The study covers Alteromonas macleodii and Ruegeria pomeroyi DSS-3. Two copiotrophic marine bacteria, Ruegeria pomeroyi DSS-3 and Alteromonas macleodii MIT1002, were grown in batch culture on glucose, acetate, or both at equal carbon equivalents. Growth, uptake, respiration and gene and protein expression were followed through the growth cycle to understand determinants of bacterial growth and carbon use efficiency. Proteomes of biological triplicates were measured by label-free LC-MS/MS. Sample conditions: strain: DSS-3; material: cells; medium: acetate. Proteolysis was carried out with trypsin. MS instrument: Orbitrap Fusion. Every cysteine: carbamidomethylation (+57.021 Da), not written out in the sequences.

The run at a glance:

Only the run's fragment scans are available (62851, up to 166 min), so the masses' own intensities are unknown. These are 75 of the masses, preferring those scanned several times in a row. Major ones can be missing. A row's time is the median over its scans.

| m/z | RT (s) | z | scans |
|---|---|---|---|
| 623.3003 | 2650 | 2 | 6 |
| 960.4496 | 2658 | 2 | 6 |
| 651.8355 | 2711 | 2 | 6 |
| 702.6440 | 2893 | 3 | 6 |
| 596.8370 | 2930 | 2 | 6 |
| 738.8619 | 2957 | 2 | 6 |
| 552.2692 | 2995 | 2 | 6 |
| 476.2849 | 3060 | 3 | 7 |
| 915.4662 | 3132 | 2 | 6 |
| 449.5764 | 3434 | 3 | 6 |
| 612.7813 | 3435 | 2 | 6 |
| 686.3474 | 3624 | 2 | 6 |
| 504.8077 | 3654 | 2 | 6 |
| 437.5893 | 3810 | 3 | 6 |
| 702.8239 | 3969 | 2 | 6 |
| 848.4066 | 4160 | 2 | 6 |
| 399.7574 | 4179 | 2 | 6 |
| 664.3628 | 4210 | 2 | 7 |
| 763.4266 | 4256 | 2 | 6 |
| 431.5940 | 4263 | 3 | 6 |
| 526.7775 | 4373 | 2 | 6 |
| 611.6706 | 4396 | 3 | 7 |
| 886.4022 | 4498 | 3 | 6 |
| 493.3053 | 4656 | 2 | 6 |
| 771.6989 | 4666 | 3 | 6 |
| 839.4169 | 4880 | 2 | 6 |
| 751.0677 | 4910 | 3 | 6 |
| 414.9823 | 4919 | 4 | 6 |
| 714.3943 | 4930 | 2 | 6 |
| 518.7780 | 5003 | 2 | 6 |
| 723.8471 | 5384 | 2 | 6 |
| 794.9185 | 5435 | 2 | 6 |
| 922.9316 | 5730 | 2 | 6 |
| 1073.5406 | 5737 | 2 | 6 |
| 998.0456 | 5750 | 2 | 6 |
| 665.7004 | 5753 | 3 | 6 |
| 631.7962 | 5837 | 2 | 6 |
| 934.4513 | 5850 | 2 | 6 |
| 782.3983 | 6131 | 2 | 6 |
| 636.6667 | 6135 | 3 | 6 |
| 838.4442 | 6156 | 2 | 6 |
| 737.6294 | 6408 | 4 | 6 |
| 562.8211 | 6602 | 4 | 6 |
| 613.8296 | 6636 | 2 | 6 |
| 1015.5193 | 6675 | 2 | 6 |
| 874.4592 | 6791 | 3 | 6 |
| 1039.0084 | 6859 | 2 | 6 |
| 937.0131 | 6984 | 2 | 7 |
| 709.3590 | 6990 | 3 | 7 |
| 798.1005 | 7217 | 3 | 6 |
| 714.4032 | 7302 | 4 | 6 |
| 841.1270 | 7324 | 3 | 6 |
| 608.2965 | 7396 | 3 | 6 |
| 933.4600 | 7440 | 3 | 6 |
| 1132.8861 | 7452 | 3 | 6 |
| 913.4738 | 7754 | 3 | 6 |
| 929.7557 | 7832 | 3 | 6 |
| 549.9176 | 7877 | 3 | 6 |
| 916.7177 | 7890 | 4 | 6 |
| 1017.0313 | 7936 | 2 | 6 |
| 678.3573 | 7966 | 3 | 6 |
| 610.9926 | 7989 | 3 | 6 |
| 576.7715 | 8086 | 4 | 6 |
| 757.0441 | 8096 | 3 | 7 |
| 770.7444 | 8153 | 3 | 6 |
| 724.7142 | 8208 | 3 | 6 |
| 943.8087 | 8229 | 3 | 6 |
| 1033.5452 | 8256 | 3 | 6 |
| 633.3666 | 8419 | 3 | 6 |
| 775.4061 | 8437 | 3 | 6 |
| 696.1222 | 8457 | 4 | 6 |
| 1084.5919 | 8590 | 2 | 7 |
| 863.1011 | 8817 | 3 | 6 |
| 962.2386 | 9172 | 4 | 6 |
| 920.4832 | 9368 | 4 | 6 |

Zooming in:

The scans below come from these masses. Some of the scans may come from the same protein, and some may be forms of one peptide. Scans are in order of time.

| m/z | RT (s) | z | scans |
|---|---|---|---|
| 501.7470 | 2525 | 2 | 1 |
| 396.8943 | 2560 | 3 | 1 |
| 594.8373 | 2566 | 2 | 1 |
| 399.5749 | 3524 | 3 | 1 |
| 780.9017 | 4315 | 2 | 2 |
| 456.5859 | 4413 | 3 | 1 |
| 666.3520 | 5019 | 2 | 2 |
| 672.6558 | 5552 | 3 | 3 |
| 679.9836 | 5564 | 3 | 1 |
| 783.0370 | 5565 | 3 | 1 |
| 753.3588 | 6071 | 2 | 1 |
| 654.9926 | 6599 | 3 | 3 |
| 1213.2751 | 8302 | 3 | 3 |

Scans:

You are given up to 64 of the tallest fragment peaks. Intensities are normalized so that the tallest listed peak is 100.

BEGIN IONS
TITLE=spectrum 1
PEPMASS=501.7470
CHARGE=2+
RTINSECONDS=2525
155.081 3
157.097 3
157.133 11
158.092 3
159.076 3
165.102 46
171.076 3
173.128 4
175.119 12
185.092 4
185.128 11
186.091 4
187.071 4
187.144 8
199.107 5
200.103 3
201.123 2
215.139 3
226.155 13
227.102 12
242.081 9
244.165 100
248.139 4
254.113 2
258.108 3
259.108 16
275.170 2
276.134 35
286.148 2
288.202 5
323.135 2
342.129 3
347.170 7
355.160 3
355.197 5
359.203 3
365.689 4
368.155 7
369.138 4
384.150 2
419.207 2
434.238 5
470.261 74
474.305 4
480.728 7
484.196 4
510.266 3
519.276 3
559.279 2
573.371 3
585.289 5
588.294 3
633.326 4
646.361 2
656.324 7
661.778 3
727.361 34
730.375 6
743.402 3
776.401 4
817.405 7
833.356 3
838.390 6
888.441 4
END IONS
Assignments:
* 244.17 = y2
* 470.26 = y4
* 585.29 = y5
* 656.32 = y6
* 727.36 = y7
* 276.13 = b2
* 347.17 = b3
* 226.16 = y2-H2O
* 355.20 = y3-H2O
* 838.39 = y8-NH3
* 419.21 = y8-H2O(2+)
* 259.11 = b2-NH3
* 248.14 = a2
* 159.08 = AD-CO internal
* 187.07 = AD internal
* 199.11 = PE-CO internal
* 200.10 = QA internal
* 227.10 = PE internal
* 258.11 = AAD internal
* 342.13 = DPE internal
* 355.16 = AADP internal
Top candidate: FQAADPEPK
ID confidence: 0.99
From: Endonuclease III (nth, Q5LMI2)

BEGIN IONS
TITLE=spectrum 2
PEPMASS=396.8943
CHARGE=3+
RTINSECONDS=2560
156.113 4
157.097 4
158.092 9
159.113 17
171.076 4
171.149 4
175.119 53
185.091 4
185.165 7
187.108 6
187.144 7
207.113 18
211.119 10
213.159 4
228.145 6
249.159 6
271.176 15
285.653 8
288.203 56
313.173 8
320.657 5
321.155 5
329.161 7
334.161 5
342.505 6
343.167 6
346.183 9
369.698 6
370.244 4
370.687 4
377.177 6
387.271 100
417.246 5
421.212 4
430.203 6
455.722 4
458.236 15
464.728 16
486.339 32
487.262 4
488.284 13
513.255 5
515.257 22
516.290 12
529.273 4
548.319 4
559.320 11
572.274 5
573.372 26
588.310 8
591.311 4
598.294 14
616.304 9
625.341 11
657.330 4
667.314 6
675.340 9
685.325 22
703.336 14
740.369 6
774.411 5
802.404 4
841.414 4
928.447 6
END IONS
Assignments:
* 175.12 = y1
* 288.20 = y2
* 387.27 = y3
* 486.34 = y4
* 573.37 = y5
* 559.32 = y10(2+)
* 228.15 = b2
* 458.24 = b4
* 515.26 = b5
* 616.30 = b6
* 703.34 = b7
* 802.40 = b8
* 158.09 = y1-NH3
* 271.18 = y2-NH3
* 370.24 = y3-NH3
* 211.12 = b2-NH3
* 598.29 = b6-H2O
* 685.33 = b7-H2O
* 343.17 = b7-H2O(2+)
* 487.26 = a5
* 588.31 = a6
* 675.34 = a7
* 774.41 = a8
* 159.11 = SV-CO internal
* 185.17 = VL-CO internal
* 187.11 = SV internal
* 213.16 = VL internal
Top candidate: ARTEGTSVVLR
ID confidence: 0.99
From: Carboxyl-terminal protease family protein (SPO3812, Q5LLV9)
Probably co-isolated: YPSTDHAELR, 3+, precursor 396.86. Ions: y3 417.25, y4 488.28, y5 625.34, y6 740.37, y7 841.41, y8 928.45

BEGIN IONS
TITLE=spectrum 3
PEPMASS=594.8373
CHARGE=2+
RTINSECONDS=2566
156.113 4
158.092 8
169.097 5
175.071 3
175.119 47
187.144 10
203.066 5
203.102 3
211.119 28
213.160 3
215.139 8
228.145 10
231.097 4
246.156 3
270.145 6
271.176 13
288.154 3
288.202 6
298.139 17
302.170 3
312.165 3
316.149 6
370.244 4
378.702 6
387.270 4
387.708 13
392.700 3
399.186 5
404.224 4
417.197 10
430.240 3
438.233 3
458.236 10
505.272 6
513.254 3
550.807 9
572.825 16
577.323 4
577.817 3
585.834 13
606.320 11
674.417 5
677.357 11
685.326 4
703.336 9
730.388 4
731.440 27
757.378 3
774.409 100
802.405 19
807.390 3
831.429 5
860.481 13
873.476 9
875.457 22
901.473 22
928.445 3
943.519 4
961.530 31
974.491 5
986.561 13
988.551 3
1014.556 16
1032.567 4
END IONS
The same neutral mass as scan 2, in a different charge state and at about the same time. The peaks in common include that scan's b2, b4, b7, b8, y1, y2 and y3.
Assignments:
* 175.12 = y1
* 288.20 = y2
* 387.27 = y3
* 674.42 = y6
* 731.44 = y7
* 860.48 = y8
* 961.53 = y9
* 228.15 = b2
* 458.24 = b4
* 703.34 = b7
* 802.41 = b8
* 901.47 = b9
* 1014.56 = b10
* 158.09 = y1-NH3
* 271.18 = y2-NH3
* 370.24 = y3-NH3
* 943.52 = y9-H2O
* 550.81 = y10-NH3(2+)
* 211.12 = b2-NH3
* 312.17 = b3-NH3
* 685.33 = b7-H2O
* 392.70 = b8-H2O(2+)
* 430.24 = a4
* 873.48 = a9
* 986.56 = a10
* 585.83 = p-H2O(2+)
* 203.10 = TE-CO internal
* 213.16 = VL internal
* 231.10 = TE internal
* 270.15 = TSV-H2O internal
* 288.15 = TSV internal
Top candidate: ARTEGTSVVLR
ID confidence: 0.99
From: Carboxyl-terminal protease family protein (SPO3812, Q5LLV9)
Probably co-isolated: DSITPATTGATR, 2+, precursor 595.80. Ions: b2 203.07, b3 316.15, y4 404.22, b4 417.20, y5 505.27, y6 606.32, y7 677.36, y8 774.41, y9 875.46

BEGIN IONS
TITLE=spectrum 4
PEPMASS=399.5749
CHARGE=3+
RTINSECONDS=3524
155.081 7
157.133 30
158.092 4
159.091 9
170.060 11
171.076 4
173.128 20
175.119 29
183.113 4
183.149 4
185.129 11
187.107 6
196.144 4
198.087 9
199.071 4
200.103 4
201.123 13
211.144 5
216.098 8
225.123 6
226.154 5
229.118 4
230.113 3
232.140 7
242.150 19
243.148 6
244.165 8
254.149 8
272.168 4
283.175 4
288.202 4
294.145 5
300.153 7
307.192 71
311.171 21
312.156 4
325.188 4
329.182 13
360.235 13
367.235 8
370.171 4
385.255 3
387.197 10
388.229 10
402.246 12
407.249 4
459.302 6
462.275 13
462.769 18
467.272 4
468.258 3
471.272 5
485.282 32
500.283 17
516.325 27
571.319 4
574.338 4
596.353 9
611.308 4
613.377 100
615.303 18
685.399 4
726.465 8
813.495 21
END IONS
Assignments:
* 360.24 = y3
* 459.30 = y4
* 516.33 = y5
* 613.38 = y6
* 307.19 = y6(2+)
* 726.47 = y7
* 813.50 = y8
* 407.25 = y8(2+)
* 596.35 = y6-NH3
* 462.28 = y9-H2O(2+)
* 462.77 = y9-NH3(2+)
* 254.15 = PGV internal
* 311.17 = PGVG internal
* 329.18 = LQS internal
* 367.24 = LPGV internal
* 467.27 = PGVGR internal
Top candidate: AALQSLPGVGRK
ID confidence: 0.99
From: Endonuclease III (nth, Q5LMI2)

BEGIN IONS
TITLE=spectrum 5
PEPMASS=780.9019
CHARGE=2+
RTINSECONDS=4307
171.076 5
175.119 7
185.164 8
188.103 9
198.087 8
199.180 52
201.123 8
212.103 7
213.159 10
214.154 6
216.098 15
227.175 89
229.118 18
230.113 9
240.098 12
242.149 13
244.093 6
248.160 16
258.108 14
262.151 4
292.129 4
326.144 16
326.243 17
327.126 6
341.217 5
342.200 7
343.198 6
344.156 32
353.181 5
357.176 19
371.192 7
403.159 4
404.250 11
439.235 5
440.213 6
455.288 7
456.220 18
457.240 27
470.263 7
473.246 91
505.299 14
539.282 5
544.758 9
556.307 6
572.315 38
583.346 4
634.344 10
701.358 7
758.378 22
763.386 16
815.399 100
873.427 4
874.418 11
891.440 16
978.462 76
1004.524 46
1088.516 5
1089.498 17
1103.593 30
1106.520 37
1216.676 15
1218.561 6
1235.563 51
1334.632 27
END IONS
Assignments:
* 175.12 = y1
* 262.15 = y2
* 473.25 = y4
* 572.32 = y5
* 701.36 = y6
* 758.38 = y7
* 815.40 = y8
* 978.46 = y9
* 1106.52 = y10
* 1235.56 = y11
* 1334.63 = y12
* 227.18 = b2
* 326.24 = b3
* 455.29 = b4
* 583.35 = b5
* 456.22 = y4-NH3
* 1088.52 = y10-H2O
* 1089.50 = y10-NH3
* 544.76 = y10-H2O(2+)
* 199.18 = a2
* 185.16 = LV-CO internal
* 201.12 = VE-CO internal
* 212.10 = PN internal
* 213.16 = LV internal
* 229.12 = VE internal
* 230.11 = EQ-CO internal
* 240.10 = EQ-H2O internal
* 244.09 = GGE internal
* 258.11 = EQ internal
* 292.13 = QY internal
* 342.20 = LVE internal
* 357.18 = VEQ internal
* 440.21 = EVPN internal
* 470.26 = LVEQ internal
Top candidate: ILVEQYGGEVPNSR
ID confidence: 0.99
From: Endonuclease III (nth, Q5LMI2)
Probably co-isolated: NTQLVLQEETGVTK, 2+, precursor 780.41. Ions: b2 216.10, y2 248.16, b3 344.16, y4 404.25, b4 457.24, y5 505.30, b5 556.31, y6 634.34, y7 763.39, y8 891.44, y9 1004.52, y10 1103.59, y11 1216.68

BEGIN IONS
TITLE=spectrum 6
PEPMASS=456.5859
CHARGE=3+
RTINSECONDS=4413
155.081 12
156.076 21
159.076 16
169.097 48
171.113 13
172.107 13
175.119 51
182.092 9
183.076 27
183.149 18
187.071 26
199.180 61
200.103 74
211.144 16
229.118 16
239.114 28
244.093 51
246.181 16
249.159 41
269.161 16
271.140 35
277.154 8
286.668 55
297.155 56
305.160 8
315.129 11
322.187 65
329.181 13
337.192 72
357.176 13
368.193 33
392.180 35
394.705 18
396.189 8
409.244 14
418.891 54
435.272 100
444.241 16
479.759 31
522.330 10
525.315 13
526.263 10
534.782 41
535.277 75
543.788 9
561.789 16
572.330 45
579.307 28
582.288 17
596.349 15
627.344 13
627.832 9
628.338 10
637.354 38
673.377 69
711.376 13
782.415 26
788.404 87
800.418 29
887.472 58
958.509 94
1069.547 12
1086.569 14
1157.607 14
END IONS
Assignments:
* 175.12 = y1
* 322.19 = y2
* 435.27 = y3
* 572.33 = y4
* 286.67 = y4(2+)
* 673.38 = y5
* 337.19 = y5(2+)
* 788.40 = y6
* 394.71 = y6(2+)
* 887.47 = y7
* 444.24 = y7(2+)
* 958.51 = y8
* 479.76 = y8(2+)
* 1086.57 = y9
* 543.79 = y9(2+)
* 1157.61 = y10
* 579.31 = y10(2+)
* 627.83 = y11(2+)
* 418.89 = y11(3+)
* 211.14 = b2
* 305.16 = y2-NH3
* 1069.55 = y9-NH3
* 534.78 = y9-H2O(2+)
* 535.28 = y9-NH3(2+)
* 183.15 = a2
* 169.10 = PA internal
* 171.11 = AV internal
* 172.11 = AQ-CO internal
* 200.10 = AQ internal
* 239.11 = TH internal
* 271.14 = AQA internal
* 297.16 = PAQ internal
* 368.19 = PAQA internal
* 582.29 = PAQAVD internal
* 628.34 = y11(2+)+i
Top candidate: IPAQAVDTHIFR
ID confidence: 0.99
From: Endonuclease III (nth, Q5LMI2)
Probably co-isolated: LYDIYVK, 2+, precursor 457.25. Ions: y2 246.18, b2 277.15, b3 392.18, y3 409.24, y4 522.33, y5 637.35, y6 800.42

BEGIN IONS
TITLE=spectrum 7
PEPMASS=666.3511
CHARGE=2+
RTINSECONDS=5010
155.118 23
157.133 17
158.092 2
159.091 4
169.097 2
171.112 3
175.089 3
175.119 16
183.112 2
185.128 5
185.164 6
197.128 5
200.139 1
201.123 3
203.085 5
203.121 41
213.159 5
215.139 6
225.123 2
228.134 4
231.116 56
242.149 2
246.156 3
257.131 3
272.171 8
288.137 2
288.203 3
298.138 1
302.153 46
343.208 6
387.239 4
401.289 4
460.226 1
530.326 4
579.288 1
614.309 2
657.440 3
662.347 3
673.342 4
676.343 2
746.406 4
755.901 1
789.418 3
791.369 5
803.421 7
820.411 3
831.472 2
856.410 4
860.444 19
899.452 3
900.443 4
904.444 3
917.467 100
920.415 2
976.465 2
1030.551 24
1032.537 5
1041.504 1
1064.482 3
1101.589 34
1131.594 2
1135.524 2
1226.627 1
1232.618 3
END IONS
Assignments:
* 175.12 = y1
* 288.20 = y2
* 401.29 = y3
* 530.33 = y4
* 746.41 = y6
* 803.42 = y7
* 860.44 = y8
* 917.47 = y9
* 1030.55 = y10
* 1101.59 = y11
* 1232.62 = y12
* 231.12 = b2
* 302.15 = b3
* 158.09 = y1-NH3
* 899.45 = y9-H2O
* 900.44 = y9-NH3
* 203.12 = a2
* 157.13 = AI-CO internal
* 171.11 = IG internal
* 175.09 = MA-CO internal
* 185.13 = AI internal
* 203.09 = MA internal
* 228.13 = IGG internal
* 242.15 = AIG internal
Top candidate: VMAIGGGSEEILR
ID confidence: 0.99
From: Acyl-CoA dehydrogenase (acdA-1, Q5LVX0)

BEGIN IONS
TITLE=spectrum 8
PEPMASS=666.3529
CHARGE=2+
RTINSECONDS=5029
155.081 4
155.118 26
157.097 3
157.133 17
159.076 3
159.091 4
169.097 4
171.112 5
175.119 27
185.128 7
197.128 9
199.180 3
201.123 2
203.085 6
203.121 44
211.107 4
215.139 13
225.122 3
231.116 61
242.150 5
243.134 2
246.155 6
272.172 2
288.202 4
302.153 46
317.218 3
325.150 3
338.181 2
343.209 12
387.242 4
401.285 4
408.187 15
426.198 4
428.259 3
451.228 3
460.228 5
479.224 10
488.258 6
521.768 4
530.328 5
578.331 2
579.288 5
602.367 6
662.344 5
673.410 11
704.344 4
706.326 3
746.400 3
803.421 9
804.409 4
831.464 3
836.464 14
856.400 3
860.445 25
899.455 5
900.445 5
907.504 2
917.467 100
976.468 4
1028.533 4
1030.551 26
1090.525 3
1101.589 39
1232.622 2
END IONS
The same precursor as scan 7 and at about the same time. The peaks in common include that scan's y4, y6, y7, y8, y9, y10, y11 and y12.
Assignments:
* 175.12 = y1
* 288.20 = y2
* 401.29 = y3
* 530.33 = y4
* 746.40 = y6
* 803.42 = y7
* 860.45 = y8
* 917.47 = y9
* 1030.55 = y10
* 1101.59 = y11
* 1232.62 = y12
* 231.12 = b2
* 302.15 = b3
* 899.46 = y9-H2O
* 900.45 = y9-NH3
* 203.12 = a2
* 157.13 = AI-CO internal
* 171.11 = IG internal
* 185.13 = AI internal
* 203.09 = MA internal
* 215.14 = EI-CO internal
* 225.12 = EI-H2O internal
* 242.15 = AIG internal
* 243.13 = EI internal
Top candidate: VMAIGGGSEEILR
ID confidence: 0.99
From: Acyl-CoA dehydrogenase (acdA-1, Q5LVX0)

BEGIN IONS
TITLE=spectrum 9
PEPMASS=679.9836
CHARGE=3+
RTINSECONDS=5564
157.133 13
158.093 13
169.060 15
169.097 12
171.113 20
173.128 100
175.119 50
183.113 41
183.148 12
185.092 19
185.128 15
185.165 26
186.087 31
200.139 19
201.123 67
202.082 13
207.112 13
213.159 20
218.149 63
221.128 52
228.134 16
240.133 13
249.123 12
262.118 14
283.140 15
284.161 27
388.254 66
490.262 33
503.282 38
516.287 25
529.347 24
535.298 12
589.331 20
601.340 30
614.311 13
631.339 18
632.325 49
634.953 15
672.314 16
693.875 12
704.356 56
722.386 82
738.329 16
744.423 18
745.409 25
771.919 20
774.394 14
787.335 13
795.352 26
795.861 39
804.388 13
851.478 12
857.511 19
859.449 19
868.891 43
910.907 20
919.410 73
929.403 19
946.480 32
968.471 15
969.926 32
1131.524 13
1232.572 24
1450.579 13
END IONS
Assignments:
* 218.15 = y2
* 388.25 = y4
* 503.28 = y5
* 632.33 = y6
* 745.41 = y7
* 859.45 = y8
* 946.48 = y9
* 738.33 = y13(2+)
* 795.35 = y14(2+)
* 868.89 = y15(2+)
* 919.41 = y16(2+)
* 969.93 = y17(2+)
* 201.12 = b2
* 929.40 = b8
* 200.14 = y2-H2O
* 614.31 = y6-H2O
* 910.91 = y16-NH3(2+)
* 183.11 = b2-H2O
* 284.16 = b3-H2O
* 173.13 = a2
* 157.13 = LA-CO internal
* 171.11 = GL internal
* 185.13 = LA internal
* 202.08 = SN internal
* 221.13 = TF-CO internal
* 228.13 = NL internal
* 249.12 = TF internal
* 262.12 = FN internal
* 795.86 = y14(2+)+i
Top candidate: VTTFNDQTYSNLEDGLAK + a sodium ion in place of a proton (+21.982 Da) (site open)
ID confidence: 0.90
From: Carboxyl-terminal protease family protein (SPO3812, Q5LLV9)

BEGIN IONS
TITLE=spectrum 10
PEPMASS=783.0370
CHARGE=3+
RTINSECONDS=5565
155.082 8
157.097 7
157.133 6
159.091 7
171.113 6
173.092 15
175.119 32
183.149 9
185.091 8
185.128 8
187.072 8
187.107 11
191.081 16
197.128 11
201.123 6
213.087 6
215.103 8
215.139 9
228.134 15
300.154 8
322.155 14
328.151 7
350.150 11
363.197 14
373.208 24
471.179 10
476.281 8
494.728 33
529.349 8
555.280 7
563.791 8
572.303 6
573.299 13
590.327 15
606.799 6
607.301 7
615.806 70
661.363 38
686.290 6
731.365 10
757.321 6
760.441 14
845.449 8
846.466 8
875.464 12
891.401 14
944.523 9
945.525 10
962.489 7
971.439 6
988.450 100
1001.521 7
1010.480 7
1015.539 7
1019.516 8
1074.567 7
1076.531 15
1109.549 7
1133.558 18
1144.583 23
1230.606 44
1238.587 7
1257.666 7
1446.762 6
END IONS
Assignments:
* 175.12 = y1
* 363.20 = y3
* 476.28 = y4
* 590.33 = y5
* 661.36 = y6
* 760.44 = y7
* 875.46 = y8
* 962.49 = y9
* 1019.52 = y10
* 1076.53 = y11
* 1133.56 = y12
* 1230.61 = y13
* 615.81 = y13(2+)
* 187.07 = b2
* 573.30 = y5-NH3
* 606.80 = y13-H2O(2+)
* 607.30 = y13-NH3(2+)
* 686.29 = b7-NH3
* 757.32 = b8-NH3
* 971.44 = b10-NH3
* 328.15 = TEP internal
Top candidate: GEMNSALAITEPGGGSDVANLSTR
ID confidence: 0.90
From: Acyl-CoA dehydrogenase (acdA-1, Q5LVX0)

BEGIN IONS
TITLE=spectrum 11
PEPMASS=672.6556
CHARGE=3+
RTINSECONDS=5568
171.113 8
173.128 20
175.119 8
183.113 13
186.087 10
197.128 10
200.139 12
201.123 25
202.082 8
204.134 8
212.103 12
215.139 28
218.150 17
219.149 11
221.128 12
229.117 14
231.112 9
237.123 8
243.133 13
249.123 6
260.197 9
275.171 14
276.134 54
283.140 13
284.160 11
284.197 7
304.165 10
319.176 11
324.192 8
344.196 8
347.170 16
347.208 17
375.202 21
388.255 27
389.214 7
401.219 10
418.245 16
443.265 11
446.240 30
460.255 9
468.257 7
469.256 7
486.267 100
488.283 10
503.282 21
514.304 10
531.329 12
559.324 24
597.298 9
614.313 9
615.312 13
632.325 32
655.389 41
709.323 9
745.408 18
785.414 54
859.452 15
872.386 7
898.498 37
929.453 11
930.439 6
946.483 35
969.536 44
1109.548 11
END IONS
Against scan 9, this peptide measures about 21.98 Da lighter. Recurring here: that scan's b2, y2, y4, y5, y6, y7, y8 and y9.
Assignments:
* 218.15 = y2
* 388.26 = y4
* 503.28 = y5
* 632.33 = y6
* 745.41 = y7
* 859.45 = y8
* 946.48 = y9
* 1109.55 = y10
* 201.12 = b2
* 200.14 = y2-H2O
* 614.31 = y6-H2O
* 929.45 = y9-NH3
* 183.11 = b2-H2O
* 284.16 = b3-H2O
* 173.13 = a2
Top candidate: VTTFNDQTYSNLEDGLAK
ID confidence: 0.99
From: Carboxyl-terminal protease family protein (SPO3812, Q5LLV9)

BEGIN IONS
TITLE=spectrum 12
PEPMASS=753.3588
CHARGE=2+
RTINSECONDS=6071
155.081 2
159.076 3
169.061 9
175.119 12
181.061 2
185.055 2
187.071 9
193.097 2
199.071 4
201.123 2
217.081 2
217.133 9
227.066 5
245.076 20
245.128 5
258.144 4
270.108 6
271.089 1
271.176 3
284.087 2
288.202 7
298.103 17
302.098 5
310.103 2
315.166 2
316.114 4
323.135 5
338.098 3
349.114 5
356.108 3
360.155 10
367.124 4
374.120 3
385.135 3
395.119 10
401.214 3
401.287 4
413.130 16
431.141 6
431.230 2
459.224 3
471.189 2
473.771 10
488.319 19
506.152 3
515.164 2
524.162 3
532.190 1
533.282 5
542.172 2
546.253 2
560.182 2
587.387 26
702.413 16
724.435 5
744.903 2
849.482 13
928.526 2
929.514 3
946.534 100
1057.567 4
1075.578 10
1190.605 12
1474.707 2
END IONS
Assignments:
* 175.12 = y1
* 288.20 = y2
* 401.29 = y3
* 488.32 = y4
* 587.39 = y5
* 702.41 = y6
* 849.48 = y7
* 946.53 = y8
* 473.77 = y8(2+)
* 1075.58 = y9
* 1190.61 = y10
* 187.07 = b2
* 316.11 = b3
* 431.14 = b4
* 560.18 = b5
* 271.18 = y2-NH3
* 928.53 = y8-H2O
* 929.51 = y8-NH3
* 1057.57 = y9-H2O
* 169.06 = b2-H2O
* 298.10 = b3-H2O
* 413.13 = b4-H2O
* 542.17 = b5-H2O
* 159.08 = a2
* 532.19 = a5
* 201.12 = SI internal
* 217.08 = ED-CO internal
* 217.13 = PF-CO internal
* 227.07 = ED-H2O internal
* 245.08 = ED internal
* 245.13 = PF internal
* 284.09 = GED-H2O internal
* 302.10 = GED internal
* 356.11 = EDE-H2O internal
* 360.16 = PFD internal
* 374.12 = EDE internal
* 459.22 = PFDV internal
* 546.25 = PFDVS internal
Top candidate: EGEDEPFDVSIIR
ID confidence: 0.99
From: Carboxyl-terminal protease family protein (SPO3812, Q5LLV9)

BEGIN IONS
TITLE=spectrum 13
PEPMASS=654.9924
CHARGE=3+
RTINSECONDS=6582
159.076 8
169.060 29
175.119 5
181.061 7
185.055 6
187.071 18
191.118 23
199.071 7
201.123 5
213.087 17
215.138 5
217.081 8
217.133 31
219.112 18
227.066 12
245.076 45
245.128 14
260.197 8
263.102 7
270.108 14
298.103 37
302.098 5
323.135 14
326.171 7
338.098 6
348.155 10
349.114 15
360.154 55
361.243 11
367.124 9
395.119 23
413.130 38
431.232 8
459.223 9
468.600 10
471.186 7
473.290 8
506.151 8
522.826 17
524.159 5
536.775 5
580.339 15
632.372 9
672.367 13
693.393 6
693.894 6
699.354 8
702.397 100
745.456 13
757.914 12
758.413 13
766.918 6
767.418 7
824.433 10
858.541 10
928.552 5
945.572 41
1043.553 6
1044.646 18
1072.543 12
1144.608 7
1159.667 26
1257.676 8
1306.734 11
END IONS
Relative to scan 12, the neutral mass is about 457.25 Da heavier. The peaks in common include that scan's b2. Moved by the same mass: that scan's y1 to 632.37 (y5 here), y2 to 745.46 (y6 here), y3 to 858.54 (y7 here), y4 to 945.57 (y8 here), y5 to 1044.65 (y9 here).
Assignments:
* 260.20 = y2
* 361.24 = y3
* 632.37 = y5
* 745.46 = y6
* 858.54 = y7
* 945.57 = y8
* 473.29 = y8(2+)
* 1044.65 = y9
* 522.83 = y9(2+)
* 1159.67 = y10
* 580.34 = y10(2+)
* 1306.73 = y11
* 702.40 = y12(2+)
* 766.92 = y13(2+)
* 824.43 = y14(2+)
* 187.07 = b2
* 928.55 = y8-NH3
* 693.39 = y12-H2O(2+)
* 757.91 = y13-H2O(2+)
* 169.06 = b2-H2O
* 298.10 = b3-H2O
* 413.13 = b4-H2O
* 159.08 = a2
* 199.07 = DT-H2O internal
* 201.12 = SI internal
* 215.14 = TI internal
* 217.08 = DT internal
* 217.13 = PF-CO internal
* 227.07 = ED-H2O internal
* 245.08 = ED internal
* 245.13 = PF internal
* 263.10 = FD internal
* 302.10 = GED internal
* 360.15 = PFD internal
* 459.22 = PFDV internal
* 693.89 = y12-H2O(2+)+i
* 758.41 = y13-H2O(2+)+i
* 767.42 = y13(2+)+i
Top candidate: EGEDEPFDVSIIRDTIK
ID confidence: 0.99
From: Carboxyl-terminal protease family protein (SPO3812, Q5LLV9)

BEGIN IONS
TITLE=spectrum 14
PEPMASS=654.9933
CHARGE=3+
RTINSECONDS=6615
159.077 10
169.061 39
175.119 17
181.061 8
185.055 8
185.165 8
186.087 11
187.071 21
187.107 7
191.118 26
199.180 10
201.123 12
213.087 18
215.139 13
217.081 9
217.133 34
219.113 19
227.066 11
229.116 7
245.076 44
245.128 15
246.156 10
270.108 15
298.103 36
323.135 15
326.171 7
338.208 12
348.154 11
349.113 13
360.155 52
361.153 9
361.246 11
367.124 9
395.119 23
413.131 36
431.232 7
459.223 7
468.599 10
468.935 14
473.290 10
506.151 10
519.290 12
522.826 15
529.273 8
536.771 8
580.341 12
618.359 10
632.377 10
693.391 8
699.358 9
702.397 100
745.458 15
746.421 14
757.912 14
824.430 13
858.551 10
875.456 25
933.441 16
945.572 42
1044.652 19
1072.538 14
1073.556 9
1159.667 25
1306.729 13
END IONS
Same precursor as scan 13. Recurring here: that scan's y8(2+), y9, y9(2+), y10, y10(2+), y11, y12(2+) and y14(2+).
Assignments:
* 361.25 = y3
* 632.38 = y5
* 745.46 = y6
* 858.55 = y7
* 945.57 = y8
* 473.29 = y8(2+)
* 1044.65 = y9
* 522.83 = y9(2+)
* 1159.67 = y10
* 580.34 = y10(2+)
* 1306.73 = y11
* 702.40 = y12(2+)
* 824.43 = y14(2+)
* 187.07 = b2
* 693.39 = y12-H2O(2+)
* 757.91 = y13-H2O(2+)
* 169.06 = b2-H2O
* 298.10 = b3-H2O
* 413.13 = b4-H2O
* 159.08 = a2
* 187.11 = VS internal
* 201.12 = SI internal
* 215.14 = TI internal
* 217.08 = DT internal
* 217.13 = PF-CO internal
* 227.07 = ED-H2O internal
* 245.08 = ED internal
* 245.13 = PF internal
* 360.16 = PFD internal
* 459.22 = PFDV internal
Top candidate: EGEDEPFDVSIIRDTIK
ID confidence: 0.99
From: Carboxyl-terminal protease family protein (SPO3812, Q5LLV9)

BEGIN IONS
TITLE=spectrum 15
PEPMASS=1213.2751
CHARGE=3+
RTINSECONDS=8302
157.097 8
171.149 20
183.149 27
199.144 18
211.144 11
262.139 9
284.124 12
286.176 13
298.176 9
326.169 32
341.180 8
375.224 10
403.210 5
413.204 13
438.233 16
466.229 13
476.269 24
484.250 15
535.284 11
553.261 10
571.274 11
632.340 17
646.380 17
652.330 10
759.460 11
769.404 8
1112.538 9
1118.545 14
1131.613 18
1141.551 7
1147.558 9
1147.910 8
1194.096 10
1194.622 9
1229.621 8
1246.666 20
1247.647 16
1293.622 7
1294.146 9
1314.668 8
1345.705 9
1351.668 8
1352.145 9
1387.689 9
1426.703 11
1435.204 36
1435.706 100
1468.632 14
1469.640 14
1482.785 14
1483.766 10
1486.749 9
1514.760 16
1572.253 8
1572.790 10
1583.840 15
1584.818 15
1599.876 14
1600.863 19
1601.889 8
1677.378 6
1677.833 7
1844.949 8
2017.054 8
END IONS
Assignments:
* 262.14 = y2
* 375.22 = y3
* 476.27 = y4
* 646.38 = y6
* 759.46 = y7
* 1131.61 = y11
* 1246.67 = y12
* 1345.71 = y13
* 1482.79 = y14
* 1583.84 = y15
* 1435.20 = y28(2+)
* 199.14 = b2
* 286.18 = b3
* 769.40 = b8
* 1229.62 = y12-NH3
* 1426.70 = y28-NH3(2+)
* 1572.79 = b32-H2O(2+)
* 171.15 = a2
* 284.12 = PAD internal
* 298.18 = SPI internal
* 326.17 = PID internal
* 413.20 = SPID internal
* 1435.71 = y28(2+)+i
Top candidate: VVSPIDGTPADEAGIEAGDFITHVDGESVLGLTLDK
ID confidence: 0.90
From: Carboxyl-terminal protease family protein (SPO3812, Q5LLV9)

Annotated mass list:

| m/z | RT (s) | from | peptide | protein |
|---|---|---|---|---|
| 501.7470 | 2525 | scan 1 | FQAADPEPK | nth |
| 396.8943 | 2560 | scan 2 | ARTEGTSVVLR | Carboxyl-terminal protease family protein (Q5LLV9) |
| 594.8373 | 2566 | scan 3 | ARTEGTSVVLR | Carboxyl-terminal protease family protein (Q5LLV9) |
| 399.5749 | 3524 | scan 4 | AALQSLPGVGRK | nth |
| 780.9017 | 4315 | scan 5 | ILVEQYGGEVPNSR | nth |
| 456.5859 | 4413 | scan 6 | IPAQAVDTHIFR | nth |
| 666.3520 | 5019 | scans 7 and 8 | VMAIGGGSEEILR | acdA-1 |
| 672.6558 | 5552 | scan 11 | VTTFNDQTYSNLEDGLAK | Carboxyl-terminal protease family protein (Q5LLV9) |
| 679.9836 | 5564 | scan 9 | VTTFNDQTYSNLEDGLAK + a sodium ion in place of a proton (+21.982 Da) (site open) | Carboxyl-terminal protease family protein (Q5LLV9) |
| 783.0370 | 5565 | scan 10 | GEMNSALAITEPGGGSDVANLSTR | acdA-1 |
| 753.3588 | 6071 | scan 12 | EGEDEPFDVSIIR | Carboxyl-terminal protease family protein (Q5LLV9) |
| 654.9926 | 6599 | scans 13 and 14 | EGEDEPFDVSIIRDTIK | Carboxyl-terminal protease family protein (Q5LLV9) |
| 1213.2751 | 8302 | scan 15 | VVSPIDGTPADEAGIEAGDFITHVDGESVLGLTLDK | Carboxyl-terminal protease family protein (Q5LLV9) |

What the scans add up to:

- Scans 1, 4, 5 and 6: 4 peptides of Endonuclease III (nth, Q5LMI2). These scans cover residues 17-25, 99-124 and 136-147 of its 214 residues.
- Scans 2, 3, 9, 11, 12, 13, 14 and 15: 5 peptides of Carboxyl-terminal protease family protein (SPO3812, Q5LLV9). These scans cover residues 115-150, 170-186 and 192-220 of its 443 residues.
- Scans 7, 8 and 10: 2 peptides of Acyl-CoA dehydrogenase (acdA-1, Q5LVX0). These scans cover residues 121-144 and 361-373 of its 385 residues.